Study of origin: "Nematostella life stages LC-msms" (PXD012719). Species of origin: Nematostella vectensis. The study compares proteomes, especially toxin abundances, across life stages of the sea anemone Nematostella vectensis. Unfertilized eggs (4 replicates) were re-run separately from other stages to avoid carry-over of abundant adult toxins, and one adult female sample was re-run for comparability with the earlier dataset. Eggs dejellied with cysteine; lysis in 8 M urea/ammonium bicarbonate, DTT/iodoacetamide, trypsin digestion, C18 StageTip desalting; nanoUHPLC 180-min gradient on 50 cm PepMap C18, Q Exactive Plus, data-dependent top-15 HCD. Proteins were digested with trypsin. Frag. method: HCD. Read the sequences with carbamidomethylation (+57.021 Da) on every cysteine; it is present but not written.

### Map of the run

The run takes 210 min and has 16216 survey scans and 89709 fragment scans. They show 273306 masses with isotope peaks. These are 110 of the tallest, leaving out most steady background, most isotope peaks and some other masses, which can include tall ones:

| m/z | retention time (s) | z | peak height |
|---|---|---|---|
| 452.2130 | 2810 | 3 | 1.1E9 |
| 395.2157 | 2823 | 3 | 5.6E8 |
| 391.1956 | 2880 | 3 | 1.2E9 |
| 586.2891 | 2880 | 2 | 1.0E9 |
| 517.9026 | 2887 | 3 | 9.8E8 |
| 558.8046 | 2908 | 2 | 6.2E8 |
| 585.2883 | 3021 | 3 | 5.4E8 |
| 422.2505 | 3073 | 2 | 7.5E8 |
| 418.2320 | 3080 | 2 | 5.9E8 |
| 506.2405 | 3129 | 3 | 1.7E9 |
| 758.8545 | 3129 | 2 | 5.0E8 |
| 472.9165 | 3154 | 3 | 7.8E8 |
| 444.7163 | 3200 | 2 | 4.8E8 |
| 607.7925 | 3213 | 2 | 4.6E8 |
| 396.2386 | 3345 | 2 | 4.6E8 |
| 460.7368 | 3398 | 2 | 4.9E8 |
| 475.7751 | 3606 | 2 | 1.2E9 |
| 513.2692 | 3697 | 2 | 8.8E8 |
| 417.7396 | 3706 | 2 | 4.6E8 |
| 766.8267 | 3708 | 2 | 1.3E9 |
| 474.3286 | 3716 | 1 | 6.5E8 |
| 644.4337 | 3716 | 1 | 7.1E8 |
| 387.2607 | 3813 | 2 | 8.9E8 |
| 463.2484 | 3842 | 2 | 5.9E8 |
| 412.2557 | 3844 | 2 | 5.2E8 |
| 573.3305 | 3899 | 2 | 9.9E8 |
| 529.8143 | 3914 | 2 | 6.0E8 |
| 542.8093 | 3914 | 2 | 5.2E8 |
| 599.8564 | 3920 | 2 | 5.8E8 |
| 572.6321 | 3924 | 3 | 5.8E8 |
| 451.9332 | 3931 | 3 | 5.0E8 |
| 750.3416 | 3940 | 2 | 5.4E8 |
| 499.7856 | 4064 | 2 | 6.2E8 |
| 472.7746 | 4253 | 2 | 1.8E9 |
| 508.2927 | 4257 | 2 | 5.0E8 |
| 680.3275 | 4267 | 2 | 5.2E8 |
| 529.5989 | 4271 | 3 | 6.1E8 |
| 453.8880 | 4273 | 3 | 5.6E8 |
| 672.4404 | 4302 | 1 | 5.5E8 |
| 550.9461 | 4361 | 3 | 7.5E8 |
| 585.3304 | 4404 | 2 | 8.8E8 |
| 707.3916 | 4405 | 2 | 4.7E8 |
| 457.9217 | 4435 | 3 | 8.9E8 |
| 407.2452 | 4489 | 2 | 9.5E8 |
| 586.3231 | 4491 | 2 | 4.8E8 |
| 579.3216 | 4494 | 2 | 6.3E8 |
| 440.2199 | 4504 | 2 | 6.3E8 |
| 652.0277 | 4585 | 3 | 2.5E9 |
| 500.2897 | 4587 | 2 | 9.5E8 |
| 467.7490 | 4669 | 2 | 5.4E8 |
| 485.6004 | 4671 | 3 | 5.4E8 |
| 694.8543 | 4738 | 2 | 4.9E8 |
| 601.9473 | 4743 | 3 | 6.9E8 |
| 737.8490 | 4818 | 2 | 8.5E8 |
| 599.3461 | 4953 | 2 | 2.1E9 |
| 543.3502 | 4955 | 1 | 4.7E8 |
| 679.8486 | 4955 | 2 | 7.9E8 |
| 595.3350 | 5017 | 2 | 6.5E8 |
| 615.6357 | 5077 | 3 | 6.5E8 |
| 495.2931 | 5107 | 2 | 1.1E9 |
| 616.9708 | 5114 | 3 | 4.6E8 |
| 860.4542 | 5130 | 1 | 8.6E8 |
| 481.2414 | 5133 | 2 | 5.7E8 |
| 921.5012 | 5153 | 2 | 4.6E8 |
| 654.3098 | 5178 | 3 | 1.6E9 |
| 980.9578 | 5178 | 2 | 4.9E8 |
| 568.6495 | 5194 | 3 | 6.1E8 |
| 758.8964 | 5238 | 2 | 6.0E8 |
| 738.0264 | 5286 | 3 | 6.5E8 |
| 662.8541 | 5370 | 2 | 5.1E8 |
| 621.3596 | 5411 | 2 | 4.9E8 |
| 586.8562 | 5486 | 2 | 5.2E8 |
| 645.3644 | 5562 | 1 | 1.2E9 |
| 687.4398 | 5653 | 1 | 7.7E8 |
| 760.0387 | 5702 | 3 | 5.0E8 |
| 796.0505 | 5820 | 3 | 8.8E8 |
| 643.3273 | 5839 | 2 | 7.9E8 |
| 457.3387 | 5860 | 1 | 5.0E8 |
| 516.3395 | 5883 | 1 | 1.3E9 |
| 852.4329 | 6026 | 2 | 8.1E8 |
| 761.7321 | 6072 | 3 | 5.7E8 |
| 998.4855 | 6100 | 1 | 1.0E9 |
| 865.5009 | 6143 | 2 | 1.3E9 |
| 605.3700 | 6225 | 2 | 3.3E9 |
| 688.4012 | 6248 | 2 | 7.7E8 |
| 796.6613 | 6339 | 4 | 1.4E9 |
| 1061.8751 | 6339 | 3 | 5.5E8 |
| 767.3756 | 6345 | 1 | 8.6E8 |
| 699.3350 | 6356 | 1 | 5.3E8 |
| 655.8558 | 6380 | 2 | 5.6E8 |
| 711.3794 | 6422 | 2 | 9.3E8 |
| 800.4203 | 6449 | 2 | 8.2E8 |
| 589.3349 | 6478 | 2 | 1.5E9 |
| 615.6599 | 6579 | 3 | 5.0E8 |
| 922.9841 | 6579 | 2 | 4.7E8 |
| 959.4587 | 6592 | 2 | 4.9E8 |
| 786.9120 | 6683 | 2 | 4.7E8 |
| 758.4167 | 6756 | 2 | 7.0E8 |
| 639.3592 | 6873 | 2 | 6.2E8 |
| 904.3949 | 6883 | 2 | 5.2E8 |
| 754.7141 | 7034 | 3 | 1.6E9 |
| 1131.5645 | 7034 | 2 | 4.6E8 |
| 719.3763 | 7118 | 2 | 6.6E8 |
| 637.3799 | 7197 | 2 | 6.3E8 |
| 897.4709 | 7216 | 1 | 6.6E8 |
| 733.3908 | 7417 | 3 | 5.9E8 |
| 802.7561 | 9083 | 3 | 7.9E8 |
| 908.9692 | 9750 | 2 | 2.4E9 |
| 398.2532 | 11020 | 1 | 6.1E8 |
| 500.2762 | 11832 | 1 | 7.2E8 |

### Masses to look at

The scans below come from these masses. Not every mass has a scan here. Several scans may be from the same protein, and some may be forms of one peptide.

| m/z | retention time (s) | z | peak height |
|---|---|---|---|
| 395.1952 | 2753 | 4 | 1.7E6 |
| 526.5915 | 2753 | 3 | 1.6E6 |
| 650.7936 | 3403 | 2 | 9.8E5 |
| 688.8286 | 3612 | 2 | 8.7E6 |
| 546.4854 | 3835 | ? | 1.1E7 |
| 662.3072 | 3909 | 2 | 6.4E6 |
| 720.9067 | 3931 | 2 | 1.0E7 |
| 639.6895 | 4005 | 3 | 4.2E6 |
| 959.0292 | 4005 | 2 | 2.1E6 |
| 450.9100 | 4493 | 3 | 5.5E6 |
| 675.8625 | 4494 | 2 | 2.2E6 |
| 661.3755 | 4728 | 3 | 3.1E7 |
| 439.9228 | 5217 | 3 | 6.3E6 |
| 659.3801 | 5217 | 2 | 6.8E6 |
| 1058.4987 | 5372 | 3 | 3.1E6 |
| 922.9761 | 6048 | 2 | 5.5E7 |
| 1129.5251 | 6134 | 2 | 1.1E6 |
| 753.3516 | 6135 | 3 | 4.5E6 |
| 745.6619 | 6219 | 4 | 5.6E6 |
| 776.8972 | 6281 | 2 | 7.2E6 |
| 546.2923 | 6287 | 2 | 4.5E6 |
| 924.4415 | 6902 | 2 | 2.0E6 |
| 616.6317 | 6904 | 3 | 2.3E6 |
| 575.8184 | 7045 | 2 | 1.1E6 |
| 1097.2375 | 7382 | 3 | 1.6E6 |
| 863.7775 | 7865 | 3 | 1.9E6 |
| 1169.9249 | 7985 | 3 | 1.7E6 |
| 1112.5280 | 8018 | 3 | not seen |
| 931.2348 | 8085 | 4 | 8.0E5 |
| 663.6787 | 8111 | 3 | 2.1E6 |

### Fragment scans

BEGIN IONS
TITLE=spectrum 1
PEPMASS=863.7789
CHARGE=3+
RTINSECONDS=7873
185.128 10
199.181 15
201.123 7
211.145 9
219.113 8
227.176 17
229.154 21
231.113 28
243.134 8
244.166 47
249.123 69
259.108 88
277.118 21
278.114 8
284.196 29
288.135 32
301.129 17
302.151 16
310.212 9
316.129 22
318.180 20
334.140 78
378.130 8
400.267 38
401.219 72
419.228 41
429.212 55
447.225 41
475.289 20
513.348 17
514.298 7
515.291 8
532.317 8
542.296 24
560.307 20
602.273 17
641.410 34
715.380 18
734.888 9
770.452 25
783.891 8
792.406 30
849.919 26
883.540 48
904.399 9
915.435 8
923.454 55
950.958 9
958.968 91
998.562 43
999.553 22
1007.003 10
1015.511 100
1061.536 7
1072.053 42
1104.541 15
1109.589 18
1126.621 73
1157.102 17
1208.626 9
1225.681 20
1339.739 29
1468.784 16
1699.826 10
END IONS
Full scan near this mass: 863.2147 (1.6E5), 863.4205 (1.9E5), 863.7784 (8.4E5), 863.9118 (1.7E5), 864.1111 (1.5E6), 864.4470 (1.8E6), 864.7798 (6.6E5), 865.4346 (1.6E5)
Marked peaks: y2 +PK = 244.166, y3 +R = 400.267, y4 +L = 513.348, y5 +Q = 641.410, y6 +E = 770.452, y7 +L = 883.540, y8 +D = 998.562, y9 +Q = 1126.621, y10 +V = 1225.681, y11 +N = 1339.739, y12 +E = 1468.784, y12^2 = 734.888, y13^2 +D = 792.406, y14^2 +D = 849.919, y15^2 +F = 923.454, y16^2 +A = 958.968, y17^2 +L = 1015.511, y18^2 +I = 1072.053, y20^2 +GL = 1157.102, b2 +EF = 277.118, b3 +G = 334.140, b4 +L = 447.225, b5 +I = 560.307, y9-NH3 = 1109.589, y13-NH3^2 = 783.891, y17-NH3^2 = 1007.003, b2-H2O = 259.108, b3-H2O = 316.129, b4-H2O = 429.212, b5-H2O = 542.296, a2 = 249.123, a4 = 419.228, a5 = 532.317, int LA = 185.128, int LI-CO = 199.181, int AF = 219.113, int LI = 227.176, int LE = 243.134, int GLI = 284.196, int FGL = 318.180, int FDD = 378.130
Peptide matches:
1. EFGLILAFDDENVQDLEQLRPK | 0.99
From: Low molecular weight phosphotyrosine protein phosphatase (NEMVEDRAFT_v1g241359, A7RXH1)

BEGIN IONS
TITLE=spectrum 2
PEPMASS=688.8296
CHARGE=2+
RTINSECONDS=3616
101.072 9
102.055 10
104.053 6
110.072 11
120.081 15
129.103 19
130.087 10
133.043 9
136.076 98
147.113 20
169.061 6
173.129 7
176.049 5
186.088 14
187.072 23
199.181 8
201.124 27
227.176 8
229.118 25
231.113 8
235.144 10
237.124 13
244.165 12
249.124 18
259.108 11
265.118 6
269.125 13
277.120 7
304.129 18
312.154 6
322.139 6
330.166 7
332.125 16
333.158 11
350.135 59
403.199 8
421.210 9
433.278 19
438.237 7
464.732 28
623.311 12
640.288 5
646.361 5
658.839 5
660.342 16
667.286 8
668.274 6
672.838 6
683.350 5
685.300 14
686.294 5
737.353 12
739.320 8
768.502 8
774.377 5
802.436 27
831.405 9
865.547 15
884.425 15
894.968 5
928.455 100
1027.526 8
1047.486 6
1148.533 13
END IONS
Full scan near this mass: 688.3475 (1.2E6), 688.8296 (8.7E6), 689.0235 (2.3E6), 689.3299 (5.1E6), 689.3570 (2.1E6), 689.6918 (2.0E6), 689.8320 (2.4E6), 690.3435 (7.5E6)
Marked peaks: y1 +K = 147.113, y2 +P = 244.165, y6 = 660.342, y7 +N = 774.377, y8 +G = 831.405, y9 +P = 928.455, y9^2 = 464.732, y10 +V = 1027.526, b2 +EG = 187.072, b3 +Y = 350.135, y1-H2O = 129.103, y1-NH3 = 130.087, b2-H2O = 169.061, b3-H2O = 332.125, a1 = 102.055, a3 = 322.139, int PGN = 269.125, immonium M = 104.053, immonium Y = 136.076
Peptide matches:
1. EGYVPGNPSTMPK | 0.99
From: Uncharacterized protein (NEMVEDRAFT_v1g238573, A7RIM6)

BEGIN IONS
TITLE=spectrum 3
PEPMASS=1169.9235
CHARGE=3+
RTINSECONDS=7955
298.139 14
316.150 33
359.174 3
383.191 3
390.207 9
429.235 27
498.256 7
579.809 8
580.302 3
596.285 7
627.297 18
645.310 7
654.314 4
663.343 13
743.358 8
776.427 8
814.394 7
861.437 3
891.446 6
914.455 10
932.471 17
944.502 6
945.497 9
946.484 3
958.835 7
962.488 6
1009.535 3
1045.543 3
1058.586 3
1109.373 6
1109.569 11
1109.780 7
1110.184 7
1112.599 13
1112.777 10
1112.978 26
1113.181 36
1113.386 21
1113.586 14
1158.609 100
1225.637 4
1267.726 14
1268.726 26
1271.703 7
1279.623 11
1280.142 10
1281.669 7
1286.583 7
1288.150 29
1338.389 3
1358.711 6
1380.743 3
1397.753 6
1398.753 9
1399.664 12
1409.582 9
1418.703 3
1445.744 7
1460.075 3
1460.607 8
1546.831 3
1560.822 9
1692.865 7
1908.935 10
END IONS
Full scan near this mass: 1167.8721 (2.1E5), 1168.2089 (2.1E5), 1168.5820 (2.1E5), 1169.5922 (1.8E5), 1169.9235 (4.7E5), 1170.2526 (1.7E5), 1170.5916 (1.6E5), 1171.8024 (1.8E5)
Marked peaks: y3 +TNR = 390.207, y6 +SSV = 663.343, y7 +I = 776.427, y8 +D = 891.446, y9 +A = 962.488, y11 +PV = 1158.609, y11^2 = 579.809, y12 +I = 1271.703, y13 +S = 1358.711, y14 +S = 1445.744, y15 +T = 1546.831, y24^2 = 1288.150, b8 = 861.437, b9 +A = 932.471, y24-NH3^2 = 1279.623, b9-H2O = 914.455, int DIS-H2O = 298.139, int DIS = 316.150, int PVAD = 383.191, int PPQCI = 596.285, int PPQCIF = 743.358
Peptide matches:
1. LFTALDEAAPPQCIFATNTSSIPVADISSVTNR isolated at M+1 | 0.90
From: 3-hydroxyacyl-CoA dehydrogenase (NEMVEDRAFT_v1g200530, A7RQC1)

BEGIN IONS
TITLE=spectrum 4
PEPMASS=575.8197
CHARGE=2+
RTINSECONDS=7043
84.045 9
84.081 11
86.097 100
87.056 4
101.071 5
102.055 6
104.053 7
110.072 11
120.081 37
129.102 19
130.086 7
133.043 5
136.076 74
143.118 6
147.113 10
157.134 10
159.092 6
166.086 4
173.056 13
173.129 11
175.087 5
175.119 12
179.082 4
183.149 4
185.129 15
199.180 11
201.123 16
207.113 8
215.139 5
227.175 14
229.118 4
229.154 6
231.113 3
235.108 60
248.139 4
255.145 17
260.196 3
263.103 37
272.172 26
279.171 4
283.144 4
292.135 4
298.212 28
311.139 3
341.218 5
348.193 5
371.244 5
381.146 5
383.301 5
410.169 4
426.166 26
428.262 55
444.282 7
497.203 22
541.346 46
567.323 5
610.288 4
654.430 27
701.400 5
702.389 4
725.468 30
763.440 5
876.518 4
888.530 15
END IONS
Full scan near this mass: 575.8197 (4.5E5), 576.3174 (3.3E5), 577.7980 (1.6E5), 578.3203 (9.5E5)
Marked peaks: y1 +R = 175.119, y2 +P = 272.172, y3 +V = 371.244, y4 +G = 428.262, y5 +L = 541.346, y6 +I = 654.430, y7 +A = 725.468, y8 +Y = 888.530, b2 +DF = 263.103, b3 +Y = 426.166, b4 +A = 497.203, b5 +I = 610.288, y2-NH3 = 255.145, a2 = 235.108, int AI-CO = 157.134, int AI = 185.129, int IL-CO = 199.180, int IL = 227.175, int FY-CO = 283.144, int AIL = 298.212, int FY = 311.139, int YAI = 348.193, immonium L/I = 86.097, immonium F = 120.081, immonium Y = 136.076
Peptide matches:
1. DFYAILGVPR | 0.90
From: J domain-containing protein (NEMVEDRAFT_v1g182231, A7RUW4)

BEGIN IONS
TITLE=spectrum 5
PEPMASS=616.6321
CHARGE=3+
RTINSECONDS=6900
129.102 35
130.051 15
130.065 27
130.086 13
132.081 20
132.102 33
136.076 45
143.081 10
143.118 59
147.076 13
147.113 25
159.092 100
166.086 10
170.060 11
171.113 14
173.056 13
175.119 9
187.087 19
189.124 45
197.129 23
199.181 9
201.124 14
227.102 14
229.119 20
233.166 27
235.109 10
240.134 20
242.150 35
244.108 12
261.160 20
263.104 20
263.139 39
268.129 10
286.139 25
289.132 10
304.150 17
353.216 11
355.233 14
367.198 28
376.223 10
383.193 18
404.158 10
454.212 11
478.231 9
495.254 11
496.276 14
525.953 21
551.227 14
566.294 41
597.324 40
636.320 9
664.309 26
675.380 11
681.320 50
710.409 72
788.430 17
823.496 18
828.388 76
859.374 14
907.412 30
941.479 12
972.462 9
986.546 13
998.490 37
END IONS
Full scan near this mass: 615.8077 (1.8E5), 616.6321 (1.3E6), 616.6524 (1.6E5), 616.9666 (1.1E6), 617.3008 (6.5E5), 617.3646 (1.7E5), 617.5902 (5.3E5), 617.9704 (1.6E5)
Marked peaks: y1 +K = 147.113, y3 +GY = 367.198, y4 +Q = 495.254, y5 +A = 566.294, y6 +D = 681.320, y7 +F = 828.388, y8 +L = 941.479, y9 +G = 998.490, b2 +CK = 289.132, b3 +D = 404.158, b4 +F = 551.227, b5 +I = 664.309, b7 +WG = 907.412, b7^2 = 454.212, y1-H2O = 129.102, y1-NH3 = 130.086, y2-NH3^2 = 147.076, y4-NH3 = 478.231, a5 = 636.320, immonium Y = 136.076, immonium W = 159.092
Peptide matches:
1. CKDFIWGLFDAQGYK | 0.99
From: Phorbol-ester/DAG-type domain-containing protein (NEMVEDRAFT_v1g68409, A7RUL9)

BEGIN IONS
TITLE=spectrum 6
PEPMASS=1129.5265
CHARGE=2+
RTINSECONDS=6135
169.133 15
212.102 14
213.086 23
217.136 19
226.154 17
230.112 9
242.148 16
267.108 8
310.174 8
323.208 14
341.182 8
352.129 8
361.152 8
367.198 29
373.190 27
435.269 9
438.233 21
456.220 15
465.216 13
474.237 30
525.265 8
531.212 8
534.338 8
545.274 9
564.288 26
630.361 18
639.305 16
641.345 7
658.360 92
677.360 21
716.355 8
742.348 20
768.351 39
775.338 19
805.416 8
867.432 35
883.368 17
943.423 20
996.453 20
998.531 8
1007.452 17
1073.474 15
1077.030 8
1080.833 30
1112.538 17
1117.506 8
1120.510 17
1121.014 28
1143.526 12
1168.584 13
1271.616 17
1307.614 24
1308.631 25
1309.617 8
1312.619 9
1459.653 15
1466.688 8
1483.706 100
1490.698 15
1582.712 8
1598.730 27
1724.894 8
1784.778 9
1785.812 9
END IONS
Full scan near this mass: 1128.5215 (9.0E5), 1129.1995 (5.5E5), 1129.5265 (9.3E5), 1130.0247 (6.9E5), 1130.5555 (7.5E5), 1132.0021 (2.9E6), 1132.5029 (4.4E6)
Marked peaks: y2 +YK = 310.174, y3 +G = 367.198, y4 +A = 438.233, y5 +S = 525.265, y6 +N = 639.305, y7 +E = 768.351, y8 +D = 883.368, y9 +L = 996.453, y10 +F = 1143.526, y11 +K = 1271.616, y13 +PD = 1483.706, y13^2 = 742.348, y14 +D = 1598.730, y15 +W = 1784.778, y16^2 +T = 943.423, y17^2 +Q = 1007.452, b3 +LMQ = 373.190, b4 +T = 474.237, b6 +WD = 775.338, b12 = 1490.698, y13-NH3 = 1466.688, b4-H2O = 456.220, a2 = 217.136, p-H2O^2 = 1120.510, p-NH3^2 = 1121.014, int QT-H2O = 212.102, int DP = 213.086, int QT = 230.112, int PDK = 341.182, int MQT = 361.152, int PDKFLD = 716.355
Peptide matches:
1. LMQTWDPDKFLDENSAGYK | 0.99
From: Uncharacterized protein (NEMVEDRAFT_v1g238573, A7RIM6)

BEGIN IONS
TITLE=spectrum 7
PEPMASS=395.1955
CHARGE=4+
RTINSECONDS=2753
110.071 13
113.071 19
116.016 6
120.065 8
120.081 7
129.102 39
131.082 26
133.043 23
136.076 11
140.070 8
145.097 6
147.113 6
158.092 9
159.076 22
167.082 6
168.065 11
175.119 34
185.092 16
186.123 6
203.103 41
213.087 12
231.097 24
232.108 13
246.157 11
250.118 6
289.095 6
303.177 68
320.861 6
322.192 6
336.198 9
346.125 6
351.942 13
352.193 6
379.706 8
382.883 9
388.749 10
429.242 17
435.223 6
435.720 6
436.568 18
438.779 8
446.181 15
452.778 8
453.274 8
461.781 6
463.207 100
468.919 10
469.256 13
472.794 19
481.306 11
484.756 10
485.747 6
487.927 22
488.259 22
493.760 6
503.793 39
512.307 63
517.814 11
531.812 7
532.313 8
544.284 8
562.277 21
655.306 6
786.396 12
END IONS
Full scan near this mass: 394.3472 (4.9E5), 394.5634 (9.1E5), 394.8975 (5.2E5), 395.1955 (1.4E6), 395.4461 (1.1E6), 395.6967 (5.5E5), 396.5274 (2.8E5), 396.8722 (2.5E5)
Marked peaks: y1 +R = 175.119, y2 +A = 246.157, y3 +G = 303.177, y4 +C = 463.207, y4^2 = 232.108, y5 +V = 562.277, b2 +TE = 231.097, b3 +D = 346.125, y1-NH3 = 158.092, y4-NH3 = 446.181, y7-H2O = 786.396, b2-H2O = 213.087, a2 = 203.103, int CGA = 289.095, immonium C(cam) = 133.043
Peptide matches:
1. TEDGKDKEIVCGAR | 0.99
From: Glycerol-3-phosphate dehydrogenase (NEMVEDRAFT_v1g246617, A7SPN7)

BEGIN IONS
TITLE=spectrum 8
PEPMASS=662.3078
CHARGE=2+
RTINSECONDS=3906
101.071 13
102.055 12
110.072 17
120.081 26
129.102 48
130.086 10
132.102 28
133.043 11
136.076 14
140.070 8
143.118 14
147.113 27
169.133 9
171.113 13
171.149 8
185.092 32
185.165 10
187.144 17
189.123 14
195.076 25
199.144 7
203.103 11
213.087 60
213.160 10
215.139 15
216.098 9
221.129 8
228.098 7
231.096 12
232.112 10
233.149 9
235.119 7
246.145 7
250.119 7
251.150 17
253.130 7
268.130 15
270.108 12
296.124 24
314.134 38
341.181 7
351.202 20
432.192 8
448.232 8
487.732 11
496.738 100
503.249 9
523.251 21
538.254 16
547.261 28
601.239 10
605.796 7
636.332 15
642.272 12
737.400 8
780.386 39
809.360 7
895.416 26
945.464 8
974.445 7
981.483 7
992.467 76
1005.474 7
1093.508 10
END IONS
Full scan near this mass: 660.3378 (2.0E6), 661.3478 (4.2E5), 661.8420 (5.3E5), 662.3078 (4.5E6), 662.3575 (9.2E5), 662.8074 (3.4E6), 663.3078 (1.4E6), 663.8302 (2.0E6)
Marked peaks: y1 +K = 147.113, y3 +GF = 351.202, y5 +GD = 523.251, y6 +L = 636.332, y8 +GS = 780.386, y9 +D = 895.416, y10 +P = 992.467, y10^2 = 496.738, y11 +T = 1093.508, y11^2 = 547.261, b2 +ET = 231.096, b6 = 601.239, y1-H2O = 129.102, y1-NH3 = 130.086, y10-H2O = 974.445, y10-H2O^2 = 487.732, y11-H2O^2 = 538.254, b2-H2O = 213.087, b3-H2O = 314.134, a1 = 102.055, a2 = 203.103, int LG-CO = 143.118, int LG = 171.113, int PDG = 270.108, immonium F = 120.081
Peptide matches:
1. ETTPDGSLGDGFK | 0.99
From: Uncharacterized protein (NEMVEDRAFT_v1g238573, A7RIM6)

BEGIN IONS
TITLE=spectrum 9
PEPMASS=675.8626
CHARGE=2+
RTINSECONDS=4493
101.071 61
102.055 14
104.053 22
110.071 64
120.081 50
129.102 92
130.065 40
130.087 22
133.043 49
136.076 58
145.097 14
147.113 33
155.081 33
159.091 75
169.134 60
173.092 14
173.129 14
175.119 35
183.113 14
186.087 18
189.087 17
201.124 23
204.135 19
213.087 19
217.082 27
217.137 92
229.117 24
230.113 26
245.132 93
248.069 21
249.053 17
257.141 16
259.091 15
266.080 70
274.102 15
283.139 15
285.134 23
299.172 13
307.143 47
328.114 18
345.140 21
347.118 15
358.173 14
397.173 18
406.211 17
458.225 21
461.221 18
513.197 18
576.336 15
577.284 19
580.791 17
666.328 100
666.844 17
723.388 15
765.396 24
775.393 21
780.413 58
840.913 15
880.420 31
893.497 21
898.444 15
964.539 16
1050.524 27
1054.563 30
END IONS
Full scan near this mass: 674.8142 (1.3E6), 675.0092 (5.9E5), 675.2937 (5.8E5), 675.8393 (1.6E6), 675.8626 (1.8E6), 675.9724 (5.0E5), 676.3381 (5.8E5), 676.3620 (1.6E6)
Marked peaks: y1 +K = 147.113, y2 +G = 204.135, y6 = 723.388, y7 +G = 780.413, y8 +I = 893.497, y9 +A = 964.539, b2 +LD = 229.117, b5 +SAA = 458.225, y1-H2O = 129.102, y1-NH3 = 130.087, a2 = 201.124, int SAA = 230.113, int DSA = 274.102, int DSAA = 345.140, int PWHVG = 577.284, immonium H = 110.071, immonium W = 159.091
Peptide matches:
1. LDSAAIGPWHVGK | 0.99
From: Low molecular weight phosphotyrosine protein phosphatase (NEMVEDRAFT_v1g241359, A7RXH1)

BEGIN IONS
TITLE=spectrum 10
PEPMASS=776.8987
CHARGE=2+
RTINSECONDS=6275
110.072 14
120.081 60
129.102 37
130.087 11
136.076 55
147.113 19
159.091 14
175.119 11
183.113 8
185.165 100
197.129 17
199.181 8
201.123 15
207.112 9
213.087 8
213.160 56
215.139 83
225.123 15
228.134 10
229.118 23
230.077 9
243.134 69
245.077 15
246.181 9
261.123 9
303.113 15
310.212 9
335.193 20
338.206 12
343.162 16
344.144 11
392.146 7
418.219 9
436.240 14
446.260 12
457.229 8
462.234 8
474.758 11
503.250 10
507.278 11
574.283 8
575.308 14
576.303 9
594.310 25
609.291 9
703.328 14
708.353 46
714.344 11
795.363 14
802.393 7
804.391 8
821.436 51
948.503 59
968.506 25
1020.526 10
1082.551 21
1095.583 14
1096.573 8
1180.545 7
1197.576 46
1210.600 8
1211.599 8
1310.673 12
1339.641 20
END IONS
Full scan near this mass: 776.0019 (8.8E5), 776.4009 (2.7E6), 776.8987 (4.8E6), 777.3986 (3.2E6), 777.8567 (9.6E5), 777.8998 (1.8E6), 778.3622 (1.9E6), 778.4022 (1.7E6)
Marked peaks: y1 +K = 147.113, y2 +V = 246.181, y4 +AE = 446.260, y5 +E = 575.308, y8 +PYI = 948.503, y8^2 = 474.758, y10 +DF = 1210.600, y11 +E = 1339.641, b2 +LV = 213.160, b4 +ED = 457.229, y1-H2O = 129.102, y1-NH3 = 130.087, a2 = 185.165, int VED = 344.144, int EDF = 392.146, int PYIE = 503.250, int PYIEA = 574.283, int PYIEAE = 703.328, immonium F = 120.081, immonium Y = 136.076, y10 isotope = 1211.599
Peptide matches:
1. LVEDFPYIEAEVK isolated at M+1 | 0.99
From: Glycerol-3-phosphate dehydrogenase (NEMVEDRAFT_v1g246617, A7SPN7)

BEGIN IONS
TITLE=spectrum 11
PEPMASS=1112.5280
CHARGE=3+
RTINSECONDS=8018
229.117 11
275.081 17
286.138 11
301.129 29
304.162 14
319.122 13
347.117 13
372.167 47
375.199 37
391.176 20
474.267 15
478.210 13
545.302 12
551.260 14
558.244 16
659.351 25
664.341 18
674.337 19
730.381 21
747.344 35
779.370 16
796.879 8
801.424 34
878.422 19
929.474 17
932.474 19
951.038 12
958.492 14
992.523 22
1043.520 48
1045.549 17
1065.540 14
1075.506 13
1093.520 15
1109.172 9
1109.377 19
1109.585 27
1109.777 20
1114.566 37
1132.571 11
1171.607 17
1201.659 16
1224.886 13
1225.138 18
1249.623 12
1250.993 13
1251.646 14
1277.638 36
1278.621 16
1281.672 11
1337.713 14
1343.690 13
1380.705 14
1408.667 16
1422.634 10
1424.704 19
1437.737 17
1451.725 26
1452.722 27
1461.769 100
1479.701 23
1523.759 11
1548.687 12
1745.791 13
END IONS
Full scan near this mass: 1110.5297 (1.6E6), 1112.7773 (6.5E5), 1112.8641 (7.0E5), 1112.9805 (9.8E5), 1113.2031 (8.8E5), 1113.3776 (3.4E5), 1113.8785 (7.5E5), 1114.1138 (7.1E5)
Marked peaks: y2 +ER = 304.162, y3 +A = 375.199, y4 +V = 474.267, y5 +A = 545.302, y6 +N = 659.351, y7 +A = 730.381, y8 +A = 801.424, y9 +Q = 929.474, y10 +N = 1043.520, y11 +A = 1114.566, y12 +Y = 1277.638, y13 +M = 1408.667, y14 +A = 1479.701, b11 = 1093.520, b14 +TNN = 1422.634, b11-H2O = 1075.506
Peptide matches:
1. TAEGSYANSLVTNNAVYVAMYANQAANAVAER isolated at M+2 | 0.90
From: Agmatine deiminase (NEMVEDRAFT_v1g242161, A7S1C5)

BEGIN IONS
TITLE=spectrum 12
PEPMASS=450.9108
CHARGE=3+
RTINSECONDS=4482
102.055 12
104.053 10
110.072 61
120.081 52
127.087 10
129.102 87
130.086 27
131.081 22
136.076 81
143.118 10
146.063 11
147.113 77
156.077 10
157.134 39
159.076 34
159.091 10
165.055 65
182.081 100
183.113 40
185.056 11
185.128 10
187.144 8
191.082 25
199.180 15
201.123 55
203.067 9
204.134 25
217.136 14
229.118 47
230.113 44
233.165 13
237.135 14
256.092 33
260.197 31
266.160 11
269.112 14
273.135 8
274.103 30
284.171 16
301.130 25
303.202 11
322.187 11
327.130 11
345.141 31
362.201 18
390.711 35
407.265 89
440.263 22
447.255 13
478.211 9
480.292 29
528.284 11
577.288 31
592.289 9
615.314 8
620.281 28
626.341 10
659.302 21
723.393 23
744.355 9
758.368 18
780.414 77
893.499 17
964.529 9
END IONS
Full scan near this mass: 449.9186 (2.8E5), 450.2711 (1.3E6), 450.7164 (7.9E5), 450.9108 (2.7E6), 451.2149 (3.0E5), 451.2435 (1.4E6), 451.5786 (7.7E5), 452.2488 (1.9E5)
The same neutral mass as scan 9, at another charge and at about the same time. Shared peaks include that scan's b2, y1, y2, y6, y7, y8 and y9.
Marked peaks: y1 +K = 147.113, y2 +G = 204.134, y3 +V = 303.202, y4 +H = 440.263, y5 +W = 626.341, y6 +P = 723.393, y6^2 = 362.201, y7 +G = 780.414, y7^2 = 390.711, y8 +I = 893.499, y8^2 = 447.255, y9 +A = 964.529, b2 +LD = 229.118, y1-H2O = 129.102, y1-NH3 = 130.086, a2 = 201.123, int SAA = 230.113, int DSA-H2O = 256.092, int DSA = 274.103, int DSAA = 345.141, int PWHVG = 577.288, immonium H = 110.072, immonium W = 159.091
Peptide matches:
1. LDSAAIGPWHVGK | 0.99
From: Low molecular weight phosphotyrosine protein phosphatase (NEMVEDRAFT_v1g241359, A7RXH1)

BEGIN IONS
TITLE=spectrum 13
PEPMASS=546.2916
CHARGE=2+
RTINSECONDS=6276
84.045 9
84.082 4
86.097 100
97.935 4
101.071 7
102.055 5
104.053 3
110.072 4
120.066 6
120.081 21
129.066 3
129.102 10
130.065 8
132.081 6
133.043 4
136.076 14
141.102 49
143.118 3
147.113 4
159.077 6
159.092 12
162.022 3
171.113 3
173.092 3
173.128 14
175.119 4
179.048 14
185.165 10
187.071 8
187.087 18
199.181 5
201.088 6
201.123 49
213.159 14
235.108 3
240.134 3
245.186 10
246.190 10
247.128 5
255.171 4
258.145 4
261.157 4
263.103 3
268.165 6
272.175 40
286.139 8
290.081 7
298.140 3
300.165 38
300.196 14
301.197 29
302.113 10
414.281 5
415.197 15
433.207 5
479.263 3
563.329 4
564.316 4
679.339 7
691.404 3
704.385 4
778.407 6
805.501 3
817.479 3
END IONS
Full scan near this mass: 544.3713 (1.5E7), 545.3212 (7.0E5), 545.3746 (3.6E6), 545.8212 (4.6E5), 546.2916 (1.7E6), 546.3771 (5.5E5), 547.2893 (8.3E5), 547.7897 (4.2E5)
Marked peaks: y1 +R = 175.119, y4 +ELF = 564.316, y5 +D = 679.339, y6 +V = 778.407, b2 +EA = 201.088, a1 = 102.055, a2 = 173.092, immonium E-H2O = 84.045, immonium L/I = 86.097, immonium F = 120.081
Peptide matches:
1. EAIVDELFR | 0.45
From: Uncharacterized protein (NEMVEDRAFT_v1g205929, A7S2U5), if the peptide is right

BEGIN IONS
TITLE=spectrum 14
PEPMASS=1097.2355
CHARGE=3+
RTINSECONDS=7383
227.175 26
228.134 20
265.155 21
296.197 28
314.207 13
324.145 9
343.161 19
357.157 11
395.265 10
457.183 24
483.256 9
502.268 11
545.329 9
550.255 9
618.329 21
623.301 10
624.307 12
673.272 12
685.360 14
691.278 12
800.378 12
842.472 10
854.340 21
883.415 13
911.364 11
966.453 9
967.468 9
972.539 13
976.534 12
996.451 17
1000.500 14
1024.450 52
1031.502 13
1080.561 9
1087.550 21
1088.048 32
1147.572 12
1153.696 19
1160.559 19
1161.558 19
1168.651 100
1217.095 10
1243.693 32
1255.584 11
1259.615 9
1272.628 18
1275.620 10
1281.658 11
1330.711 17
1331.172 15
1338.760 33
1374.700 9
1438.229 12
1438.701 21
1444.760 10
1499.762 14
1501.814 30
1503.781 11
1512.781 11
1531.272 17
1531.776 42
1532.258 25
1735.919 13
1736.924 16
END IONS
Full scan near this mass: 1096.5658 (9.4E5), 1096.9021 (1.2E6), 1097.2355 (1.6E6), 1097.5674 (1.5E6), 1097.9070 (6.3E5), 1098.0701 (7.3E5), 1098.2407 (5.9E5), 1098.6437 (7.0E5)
Marked peaks: y2 +FV = 265.155, y5 +KYE = 685.360, y6 +D = 800.378, y8 +TV = 1000.500, y9 +F = 1147.572, y10 +Q = 1275.620, y11 +V = 1374.700, y21^2 = 1217.095, y25^2 = 1438.229, y27^2 +SV = 1531.272, b2 +II = 227.175, b3 +S = 314.207, y22-NH3^2 = 1272.628, b3-H2O = 296.197, b4-H2O = 395.265, b11-H2O = 1080.561, b27-NH3^2 = 1503.781, y27^2 isotope = 1531.776
Peptide matches:
1. IISVSQVQGGEPVKFSQEVQFTVDKYEFV isolated at M+2 | 0.80
From: Coatomer subunit delta (NEMVEDRAFT_v1g192736, A7SRJ1), if the peptide is right

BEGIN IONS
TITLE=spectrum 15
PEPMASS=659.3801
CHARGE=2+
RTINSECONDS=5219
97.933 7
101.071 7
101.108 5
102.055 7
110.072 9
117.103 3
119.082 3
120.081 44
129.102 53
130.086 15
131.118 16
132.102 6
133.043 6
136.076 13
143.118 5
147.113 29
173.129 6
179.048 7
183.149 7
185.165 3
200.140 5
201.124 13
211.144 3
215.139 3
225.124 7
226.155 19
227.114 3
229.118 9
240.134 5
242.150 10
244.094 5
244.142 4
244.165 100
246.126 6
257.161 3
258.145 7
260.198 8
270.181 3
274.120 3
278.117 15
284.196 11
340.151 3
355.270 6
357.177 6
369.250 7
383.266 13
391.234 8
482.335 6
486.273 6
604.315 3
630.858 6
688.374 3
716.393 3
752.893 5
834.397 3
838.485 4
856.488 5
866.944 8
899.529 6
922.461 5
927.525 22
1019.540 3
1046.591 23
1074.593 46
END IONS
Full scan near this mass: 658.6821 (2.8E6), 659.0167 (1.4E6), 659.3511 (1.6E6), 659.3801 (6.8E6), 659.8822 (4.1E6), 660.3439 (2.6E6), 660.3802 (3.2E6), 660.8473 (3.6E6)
Marked peaks: y1 +K = 147.113, y2 +P = 244.165, y3 +F = 391.234, b2 +SR = 244.142, b8 = 856.488, b9 +A = 927.525, b10 +F = 1074.593, y1-H2O = 129.102, y1-NH3 = 130.086, y2-H2O = 226.155, b2-NH3 = 227.114, b8-H2O = 838.485, a9 = 899.529, int LS-CO = 173.129, int LS = 201.124, int GLL = 284.196, immonium K = 101.108, immonium E = 102.055, immonium F = 120.081
Peptide matches:
1. SRIEGLLSAFPK | 0.99
From: Coatomer subunit delta (NEMVEDRAFT_v1g192736, A7SRJ1)

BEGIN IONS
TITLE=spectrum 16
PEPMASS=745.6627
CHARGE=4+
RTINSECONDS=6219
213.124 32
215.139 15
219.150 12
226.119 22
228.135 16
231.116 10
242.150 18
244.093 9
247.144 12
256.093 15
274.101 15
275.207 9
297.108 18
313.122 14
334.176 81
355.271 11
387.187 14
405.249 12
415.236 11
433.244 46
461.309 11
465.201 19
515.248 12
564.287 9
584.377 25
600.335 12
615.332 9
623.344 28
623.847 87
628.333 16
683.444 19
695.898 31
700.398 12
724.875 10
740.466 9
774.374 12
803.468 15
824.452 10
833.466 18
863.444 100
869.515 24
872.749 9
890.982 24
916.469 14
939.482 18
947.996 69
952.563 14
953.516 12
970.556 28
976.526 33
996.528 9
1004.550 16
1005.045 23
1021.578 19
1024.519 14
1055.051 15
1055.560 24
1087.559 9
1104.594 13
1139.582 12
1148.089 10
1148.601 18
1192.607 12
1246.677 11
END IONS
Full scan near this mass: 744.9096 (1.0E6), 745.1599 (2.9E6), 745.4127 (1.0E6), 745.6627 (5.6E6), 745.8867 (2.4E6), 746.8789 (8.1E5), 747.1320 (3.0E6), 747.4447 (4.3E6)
Marked peaks: y2 +KK = 275.207, y4 +SV = 461.309, y7 +NEV = 803.468, y14^2 = 833.466, y15^2 +D = 890.982, y16^2 +N = 947.996, y17^2 +L = 1004.550, y20^2 +GET = 1148.089, b3 +KLL = 355.271, b5 +TQ = 584.377, b6 +V = 683.444, b7 +G = 740.466, b8 +E = 869.515, b9 +T = 970.556, y14-H2O^2 = 824.452, y16-NH3^2 = 939.482, y20-NH3^2 = 1139.582, int VGET = 387.187, y17^2 isotope = 1005.045, y20^2 isotope = 1148.601
Peptide matches:
1. KLLTQVGETLNDEQLHELINEVSVKK isolated at M+2 | 0.90
From: Glycerol-3-phosphate dehydrogenase (NEMVEDRAFT_v1g246617, A7SPN7)

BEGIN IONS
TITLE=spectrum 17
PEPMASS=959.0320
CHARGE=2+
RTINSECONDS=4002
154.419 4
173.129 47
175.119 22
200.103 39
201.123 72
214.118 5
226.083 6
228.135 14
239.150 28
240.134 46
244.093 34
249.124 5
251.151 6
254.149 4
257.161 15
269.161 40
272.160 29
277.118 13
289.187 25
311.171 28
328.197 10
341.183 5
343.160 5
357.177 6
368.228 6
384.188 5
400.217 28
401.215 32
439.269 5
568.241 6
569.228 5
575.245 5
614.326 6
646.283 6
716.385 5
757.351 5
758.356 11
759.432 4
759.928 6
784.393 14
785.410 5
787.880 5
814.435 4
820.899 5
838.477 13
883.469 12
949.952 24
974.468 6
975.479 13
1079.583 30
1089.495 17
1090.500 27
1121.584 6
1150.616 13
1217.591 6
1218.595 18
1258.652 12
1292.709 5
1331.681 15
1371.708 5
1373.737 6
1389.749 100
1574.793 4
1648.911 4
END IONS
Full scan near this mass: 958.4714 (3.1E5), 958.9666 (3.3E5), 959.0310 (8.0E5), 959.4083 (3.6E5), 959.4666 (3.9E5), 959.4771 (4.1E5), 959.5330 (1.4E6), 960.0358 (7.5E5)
Marked peaks: y2 +HL = 269.161, y3 +V = 368.228, y7 = 784.393, y8 +V = 883.469, y10 +PV = 1079.583, y11 +A = 1150.616, y13 +AA = 1292.709, y14 +P = 1389.749, y15^2 +K = 759.432, b2 +SL = 201.123, b3 +A = 272.160, b4 +Q = 400.217, b9 = 838.477, b17 = 1648.911, y2-H2O = 251.151, b3-H2O = 254.149, a2 = 173.129, int AQ = 200.103, int VN = 214.118, int PAA = 240.134, int QK = 257.161, int PAAA = 311.171, int AQK = 328.197, y15^2 isotope = 759.928
Peptide matches:
1. SLAQKPAAAPVVNQSSVHL | 0.99
From: Coatomer subunit delta (NEMVEDRAFT_v1g192736, A7SRJ1)

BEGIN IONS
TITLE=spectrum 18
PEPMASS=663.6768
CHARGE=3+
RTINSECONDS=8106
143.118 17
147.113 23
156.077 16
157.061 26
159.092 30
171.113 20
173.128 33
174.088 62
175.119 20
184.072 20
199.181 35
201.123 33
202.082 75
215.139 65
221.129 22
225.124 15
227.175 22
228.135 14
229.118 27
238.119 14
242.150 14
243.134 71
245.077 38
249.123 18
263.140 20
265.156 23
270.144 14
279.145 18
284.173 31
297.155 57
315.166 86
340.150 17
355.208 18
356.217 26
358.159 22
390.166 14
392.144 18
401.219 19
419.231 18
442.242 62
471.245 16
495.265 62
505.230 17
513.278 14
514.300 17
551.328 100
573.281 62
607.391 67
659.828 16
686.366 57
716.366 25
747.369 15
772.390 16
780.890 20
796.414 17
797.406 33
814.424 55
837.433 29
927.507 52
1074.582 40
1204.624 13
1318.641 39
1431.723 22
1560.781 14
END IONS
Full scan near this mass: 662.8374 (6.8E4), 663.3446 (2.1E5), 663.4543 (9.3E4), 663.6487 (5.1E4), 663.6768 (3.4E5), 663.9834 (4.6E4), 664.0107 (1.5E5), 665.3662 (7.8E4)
Marked peaks: y1 +K = 147.113, y2 +H = 284.173, y3 +A = 355.208, y4 +S = 442.242, y5 +M = 573.281, y6 +L = 686.366, y7 +Q = 814.424, y8 +L = 927.507, y9 +F = 1074.582, y11 +DE = 1318.641, y11^2 = 659.828, y12 +L = 1431.723, y12^2 = 716.366, y13 +E = 1560.781, y13^2 = 780.890, y14^2 +I = 837.433, b2 +NS = 202.082, b3 +I = 315.166, y7-H2O = 796.414, y7-NH3 = 797.406, b2-H2O = 184.072, b3-H2O = 297.155, a2 = 174.088, int SI-CO = 173.128, int II-CO = 199.181, int SI = 201.123, int IE-CO = 215.139, int IE-H2O = 225.124, int II = 227.175, int LD = 229.118, int LQ = 242.150, int IE = 243.134, int DE = 245.077, int ELD-H2O = 340.150, int IIE = 356.217, int ELD = 358.159, int DEF = 392.144, int IELD = 471.245, int LDEF = 505.230
Peptide matches:
1. NSIIELDEFLQLMSAHK isolated at M+1 | 0.99
From: Glycerol-3-phosphate dehydrogenase (NEMVEDRAFT_v1g246617, A7SPN7)

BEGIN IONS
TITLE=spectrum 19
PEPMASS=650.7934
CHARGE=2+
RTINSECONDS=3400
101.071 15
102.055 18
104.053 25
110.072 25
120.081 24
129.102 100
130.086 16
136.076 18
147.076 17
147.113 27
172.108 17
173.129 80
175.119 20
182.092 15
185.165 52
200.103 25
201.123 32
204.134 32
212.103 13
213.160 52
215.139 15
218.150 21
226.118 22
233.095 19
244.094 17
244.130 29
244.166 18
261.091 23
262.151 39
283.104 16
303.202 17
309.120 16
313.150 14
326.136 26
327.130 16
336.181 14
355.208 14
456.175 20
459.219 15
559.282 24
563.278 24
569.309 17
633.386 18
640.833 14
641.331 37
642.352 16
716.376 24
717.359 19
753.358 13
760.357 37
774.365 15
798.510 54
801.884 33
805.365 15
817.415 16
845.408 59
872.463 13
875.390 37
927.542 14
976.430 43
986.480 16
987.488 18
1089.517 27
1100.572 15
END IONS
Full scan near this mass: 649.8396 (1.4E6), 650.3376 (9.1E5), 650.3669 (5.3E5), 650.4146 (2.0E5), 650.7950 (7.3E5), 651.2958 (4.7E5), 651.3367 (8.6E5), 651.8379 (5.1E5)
Marked peaks: y1 +K = 147.113, y2 +A = 218.150, y3 +H = 355.208, y5 +DV = 569.309, y6 +F = 716.376, y7 +E = 845.408, b3 +(-17.03)-QTN = 327.130, b4 +E = 456.175, y1-H2O = 129.102, y1-NH3 = 130.086, y2-NH3 = 201.123, b3-H2O = 309.120, immonium Q = 101.071, immonium E = 102.055, immonium H = 110.072, immonium F = 120.081
Peptide matches:
1. (-17.03)-QTNEEFDVHAK | 0.99
From: Glycerol-3-phosphate dehydrogenase (NEMVEDRAFT_v1g246617, A7SPN7)

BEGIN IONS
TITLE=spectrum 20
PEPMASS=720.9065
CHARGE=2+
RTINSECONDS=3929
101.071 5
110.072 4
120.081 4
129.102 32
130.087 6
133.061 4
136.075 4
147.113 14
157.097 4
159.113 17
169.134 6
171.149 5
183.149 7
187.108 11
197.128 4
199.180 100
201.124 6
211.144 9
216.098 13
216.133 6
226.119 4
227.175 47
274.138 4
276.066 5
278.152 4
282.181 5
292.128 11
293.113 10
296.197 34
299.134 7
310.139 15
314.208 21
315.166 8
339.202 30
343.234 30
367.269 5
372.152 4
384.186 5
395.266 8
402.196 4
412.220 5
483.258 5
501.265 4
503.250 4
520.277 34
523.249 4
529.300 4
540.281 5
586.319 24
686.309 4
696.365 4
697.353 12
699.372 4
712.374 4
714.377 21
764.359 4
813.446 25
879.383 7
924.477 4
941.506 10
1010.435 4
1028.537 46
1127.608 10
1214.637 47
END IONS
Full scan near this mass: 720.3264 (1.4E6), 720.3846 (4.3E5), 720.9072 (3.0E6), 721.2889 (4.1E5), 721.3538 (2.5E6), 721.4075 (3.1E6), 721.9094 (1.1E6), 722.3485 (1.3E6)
Marked peaks: y1 +K = 147.113, y3 +PV = 343.234, y5 +GE = 529.300, y6 +G = 586.319, y7 +Q = 714.377, y8 +V = 813.446, y9 +Q = 941.506, y10 +S = 1028.537, y11 +V = 1127.608, y12 +S = 1214.637, b2 +II = 227.175, b3 +S = 314.208, y1-H2O = 129.102, y1-NH3 = 130.087, y7-H2O = 696.365, y7-NH3 = 697.353, y9-NH3 = 924.477, b3-H2O = 296.197, b4-H2O = 395.266, a2 = 199.180, int SV-CO = 159.113, int PV-CO = 169.134, int SV = 187.108, int PV = 197.128, int IS = 201.124, int SQ = 216.098, int SVS = 274.138, int VSQ = 315.166, int QGGE = 372.152, int SVSQ = 402.196, immonium Q = 101.071
Peptide matches:
1. IISVSQVQGGEPVK | 0.99
From: Coatomer subunit delta (NEMVEDRAFT_v1g192736, A7SRJ1)

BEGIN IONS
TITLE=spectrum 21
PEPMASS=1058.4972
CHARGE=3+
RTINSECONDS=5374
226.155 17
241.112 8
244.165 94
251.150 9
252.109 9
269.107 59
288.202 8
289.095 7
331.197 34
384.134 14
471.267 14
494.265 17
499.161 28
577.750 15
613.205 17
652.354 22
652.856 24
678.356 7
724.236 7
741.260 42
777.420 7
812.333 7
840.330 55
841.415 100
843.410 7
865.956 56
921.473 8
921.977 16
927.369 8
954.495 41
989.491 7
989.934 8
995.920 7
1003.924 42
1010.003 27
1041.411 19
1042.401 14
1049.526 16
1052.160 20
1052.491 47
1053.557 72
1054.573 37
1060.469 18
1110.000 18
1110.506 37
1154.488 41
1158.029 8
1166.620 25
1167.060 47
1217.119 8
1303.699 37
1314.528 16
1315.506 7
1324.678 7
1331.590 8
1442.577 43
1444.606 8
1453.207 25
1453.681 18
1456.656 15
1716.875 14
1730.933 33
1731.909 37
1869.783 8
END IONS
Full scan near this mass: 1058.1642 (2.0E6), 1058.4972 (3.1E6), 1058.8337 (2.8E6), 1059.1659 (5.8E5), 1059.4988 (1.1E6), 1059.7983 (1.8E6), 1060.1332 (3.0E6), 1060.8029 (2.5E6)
Marked peaks: y2 +PK = 244.165, y3 +S = 331.197, y4 +Y = 494.265, y7 +PSY = 841.415, y8 +L = 954.495, y9 +V = 1053.557, y11 +HI = 1303.699, y11^2 = 652.354, y16 = 1730.933, y16^2 = 865.956, y18^2 +CQ = 1010.003, b2 +HM = 269.107, b3 +D = 384.134, b4 +D = 499.161, b5 +N = 613.205, b6 +Q = 741.260, b7 +V = 840.330, b8 +S = 927.369, b9 +N = 1041.411, b10 +I = 1154.488, b10^2 = 577.750, b11 +C = 1314.528, b12 +Q = 1442.577, b17 = 1869.783, b18^2 +H = 1003.924, b19^2 +I = 1060.469, b20^2 +V = 1110.000, y2-H2O = 226.155, y17-NH3^2 = 921.473, b6-NH3 = 724.236, b21-NH3^2 = 1158.029, b24-NH3^2 = 1331.590, b26-NH3^2 = 1456.656, a2 = 241.112, a7 = 812.333, p-H2O^3 = 1052.160, p-NH3^3 = 1052.491, int HI = 251.150, int CQ = 289.095, y11^2 isotope = 652.856, y17-NH3^2 isotope = 921.977, b20^2 isotope = 1110.506
Peptide matches:
1. HMDDNQVSNICQPSSGVHIVLPSYYSPK isolated at M+1 | 0.99
From: Glycerol-3-phosphate dehydrogenase (NEMVEDRAFT_v1g246617, A7SPN7)

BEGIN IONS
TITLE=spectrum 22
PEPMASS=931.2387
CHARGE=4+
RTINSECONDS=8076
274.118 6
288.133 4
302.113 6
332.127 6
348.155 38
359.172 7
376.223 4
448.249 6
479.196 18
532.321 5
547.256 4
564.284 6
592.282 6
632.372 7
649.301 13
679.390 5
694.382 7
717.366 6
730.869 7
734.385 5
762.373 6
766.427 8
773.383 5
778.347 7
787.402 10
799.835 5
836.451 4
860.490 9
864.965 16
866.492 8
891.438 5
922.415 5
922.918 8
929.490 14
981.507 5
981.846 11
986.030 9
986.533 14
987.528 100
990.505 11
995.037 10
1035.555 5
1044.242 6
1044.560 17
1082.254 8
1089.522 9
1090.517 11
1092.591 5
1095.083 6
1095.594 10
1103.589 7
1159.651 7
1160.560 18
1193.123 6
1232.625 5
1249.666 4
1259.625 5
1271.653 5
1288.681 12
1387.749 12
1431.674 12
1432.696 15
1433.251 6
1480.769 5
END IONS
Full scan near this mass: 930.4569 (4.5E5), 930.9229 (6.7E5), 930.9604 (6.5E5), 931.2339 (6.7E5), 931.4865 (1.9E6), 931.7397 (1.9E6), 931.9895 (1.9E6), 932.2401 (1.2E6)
Marked peaks: y4 = 448.249, y6 +AI = 632.372, y8 +DI = 860.490, y11 +NGK = 1159.651, y12 +E = 1288.681, y13 +V = 1387.749, y13^2 = 694.382, y16^2 +GNI = 836.451, y17^2 +G = 864.965, y18^2 +E = 929.490, y19^2 +I = 986.030, y20^2 +V = 1035.555, y23^2 +SDI = 1193.123, y24^2 +L = 1249.666, y28^2 = 1480.769, y28^3 = 987.528, y30^3 +GI = 1044.242, b3 +FAE = 348.155, b4 +M = 479.196, b5 +I = 592.282, b6 +G = 649.301, b7 +I = 762.373, y12-NH3 = 1271.653, a5 = 564.284, a7 = 734.385, int AEM = 332.127, y19^2 isotope = 986.533
Peptide matches:
1. FAEMIGIPPMHLSDIVIEGGNIVENGKDIAITTAR | 0.99
From: Agmatine deiminase (NEMVEDRAFT_v1g242161, A7S1C5)

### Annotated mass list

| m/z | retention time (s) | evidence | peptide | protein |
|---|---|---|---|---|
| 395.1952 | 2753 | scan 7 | TEDGKDKEIVCGAR | Glycerol-3-phosphate dehydrogenase (A7SPN7) |
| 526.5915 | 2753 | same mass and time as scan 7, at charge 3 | TEDGKDKEIVCGAR | Glycerol-3-phosphate dehydrogenase (A7SPN7) |
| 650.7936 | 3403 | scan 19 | (-17.03)-QTNEEFDVHAK | Glycerol-3-phosphate dehydrogenase (A7SPN7) |
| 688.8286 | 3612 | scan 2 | EGYVPGNPSTMPK | Uncharacterized protein (A7RIM6) |
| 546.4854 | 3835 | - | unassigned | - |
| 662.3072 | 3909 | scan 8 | ETTPDGSLGDGFK | Uncharacterized protein (A7RIM6) |
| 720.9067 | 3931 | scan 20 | IISVSQVQGGEPVK | Coatomer subunit delta (A7SRJ1) |
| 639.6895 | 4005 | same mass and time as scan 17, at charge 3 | SLAQKPAAAPVVNQSSVHL | Coatomer subunit delta (A7SRJ1) |
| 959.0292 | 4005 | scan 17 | SLAQKPAAAPVVNQSSVHL | Coatomer subunit delta (A7SRJ1) |
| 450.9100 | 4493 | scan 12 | LDSAAIGPWHVGK | Low molecular weight phosphotyrosine protein phosphatase (A7RXH1) |
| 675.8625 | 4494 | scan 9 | LDSAAIGPWHVGK | Low molecular weight phosphotyrosine protein phosphatase (A7RXH1) |
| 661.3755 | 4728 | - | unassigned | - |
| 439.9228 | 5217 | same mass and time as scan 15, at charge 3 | SRIEGLLSAFPK | Coatomer subunit delta (A7SRJ1) |
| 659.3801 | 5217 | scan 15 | SRIEGLLSAFPK | Coatomer subunit delta (A7SRJ1) |
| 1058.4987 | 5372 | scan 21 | HMDDNQVSNICQPSSGVHIVLPSYYSPK isolated at M+1 | Glycerol-3-phosphate dehydrogenase (A7SPN7) |
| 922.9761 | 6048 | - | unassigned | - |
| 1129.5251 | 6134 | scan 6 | LMQTWDPDKFLDENSAGYK | Uncharacterized protein (A7RIM6) |
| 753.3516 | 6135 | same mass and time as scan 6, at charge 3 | LMQTWDPDKFLDENSAGYK | Uncharacterized protein (A7RIM6) |
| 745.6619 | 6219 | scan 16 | KLLTQVGETLNDEQLHELINEVSVKK isolated at M+2 | Glycerol-3-phosphate dehydrogenase (A7SPN7) |
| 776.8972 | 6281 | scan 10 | LVEDFPYIEAEVK isolated at M+1 | Glycerol-3-phosphate dehydrogenase (A7SPN7) |
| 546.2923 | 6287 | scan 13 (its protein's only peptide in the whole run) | EAIVDELFR (only a guess) | Uncharacterized protein (A7S2U5), if the peptide is right (rests on one peptide) |
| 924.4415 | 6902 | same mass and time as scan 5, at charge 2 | CKDFIWGLFDAQGYK | Phorbol-ester/DAG-type domain-containing protein (A7RUL9) |
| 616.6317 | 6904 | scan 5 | CKDFIWGLFDAQGYK | Phorbol-ester/DAG-type domain-containing protein (A7RUL9) |
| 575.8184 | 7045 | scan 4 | DFYAILGVPR | J domain-containing protein (A7RUW4) |
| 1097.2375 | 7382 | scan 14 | IISVSQVQGGEPVKFSQEVQFTVDKYEFV isolated at M+2 (uncertain) | Coatomer subunit delta (A7SRJ1), if the peptide is right |
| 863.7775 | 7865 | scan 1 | EFGLILAFDDENVQDLEQLRPK | Low molecular weight phosphotyrosine protein phosphatase (A7RXH1) |
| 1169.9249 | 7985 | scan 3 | LFTALDEAAPPQCIFATNTSSIPVADISSVTNR isolated at M+1 | 3-hydroxyacyl-CoA dehydrogenase (A7RQC1) |
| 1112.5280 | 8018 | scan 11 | TAEGSYANSLVTNNAVYVAMYANQAANAVAER isolated at M+2 | Agmatine deiminase (A7S1C5) |
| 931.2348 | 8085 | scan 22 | FAEMIGIPPMHLSDIVIEGGNIVENGKDIAITTAR | Agmatine deiminase (A7S1C5) |
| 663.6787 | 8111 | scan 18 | NSIIELDEFLQLMSAHK isolated at M+1 | Glycerol-3-phosphate dehydrogenase (A7SPN7) |

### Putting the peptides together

- Scans 1, 9 and 12: 2 peptides of Low molecular weight phosphotyrosine protein phosphatase (NEMVEDRAFT_v1g241359, A7RXH1). These scans cover residues 41-53 and 84-105 of its 157 residues.
- Scans 2, 6 and 8: 3 peptides of Uncharacterized protein (NEMVEDRAFT_v1g238573, A7RIM6). These scans cover residues 185-203, 240-252 and 272-284 of its 293 residues.
- Scans 7, 10, 16, 18, 19 and 21: 6 peptides of Glycerol-3-phosphate dehydrogenase (NEMVEDRAFT_v1g246617, A7SPN7). These scans cover residues 213-226, 231-241, 256-283, 484-496 and 605-647 of its 680 residues.
- Scans 11 and 22: 2 peptides of Agmatine deiminase (NEMVEDRAFT_v1g242161, A7S1C5). These scans cover residues 153-187 and 284-315 of its 367 residues.
- Scans 15, 17 and 20: 3 peptides of Coatomer subunit delta (NEMVEDRAFT_v1g192736, A7SRJ1). These scans cover residues 27-38, 263-281 and 488-501 of its 516 residues. Scan 14 may belong here too.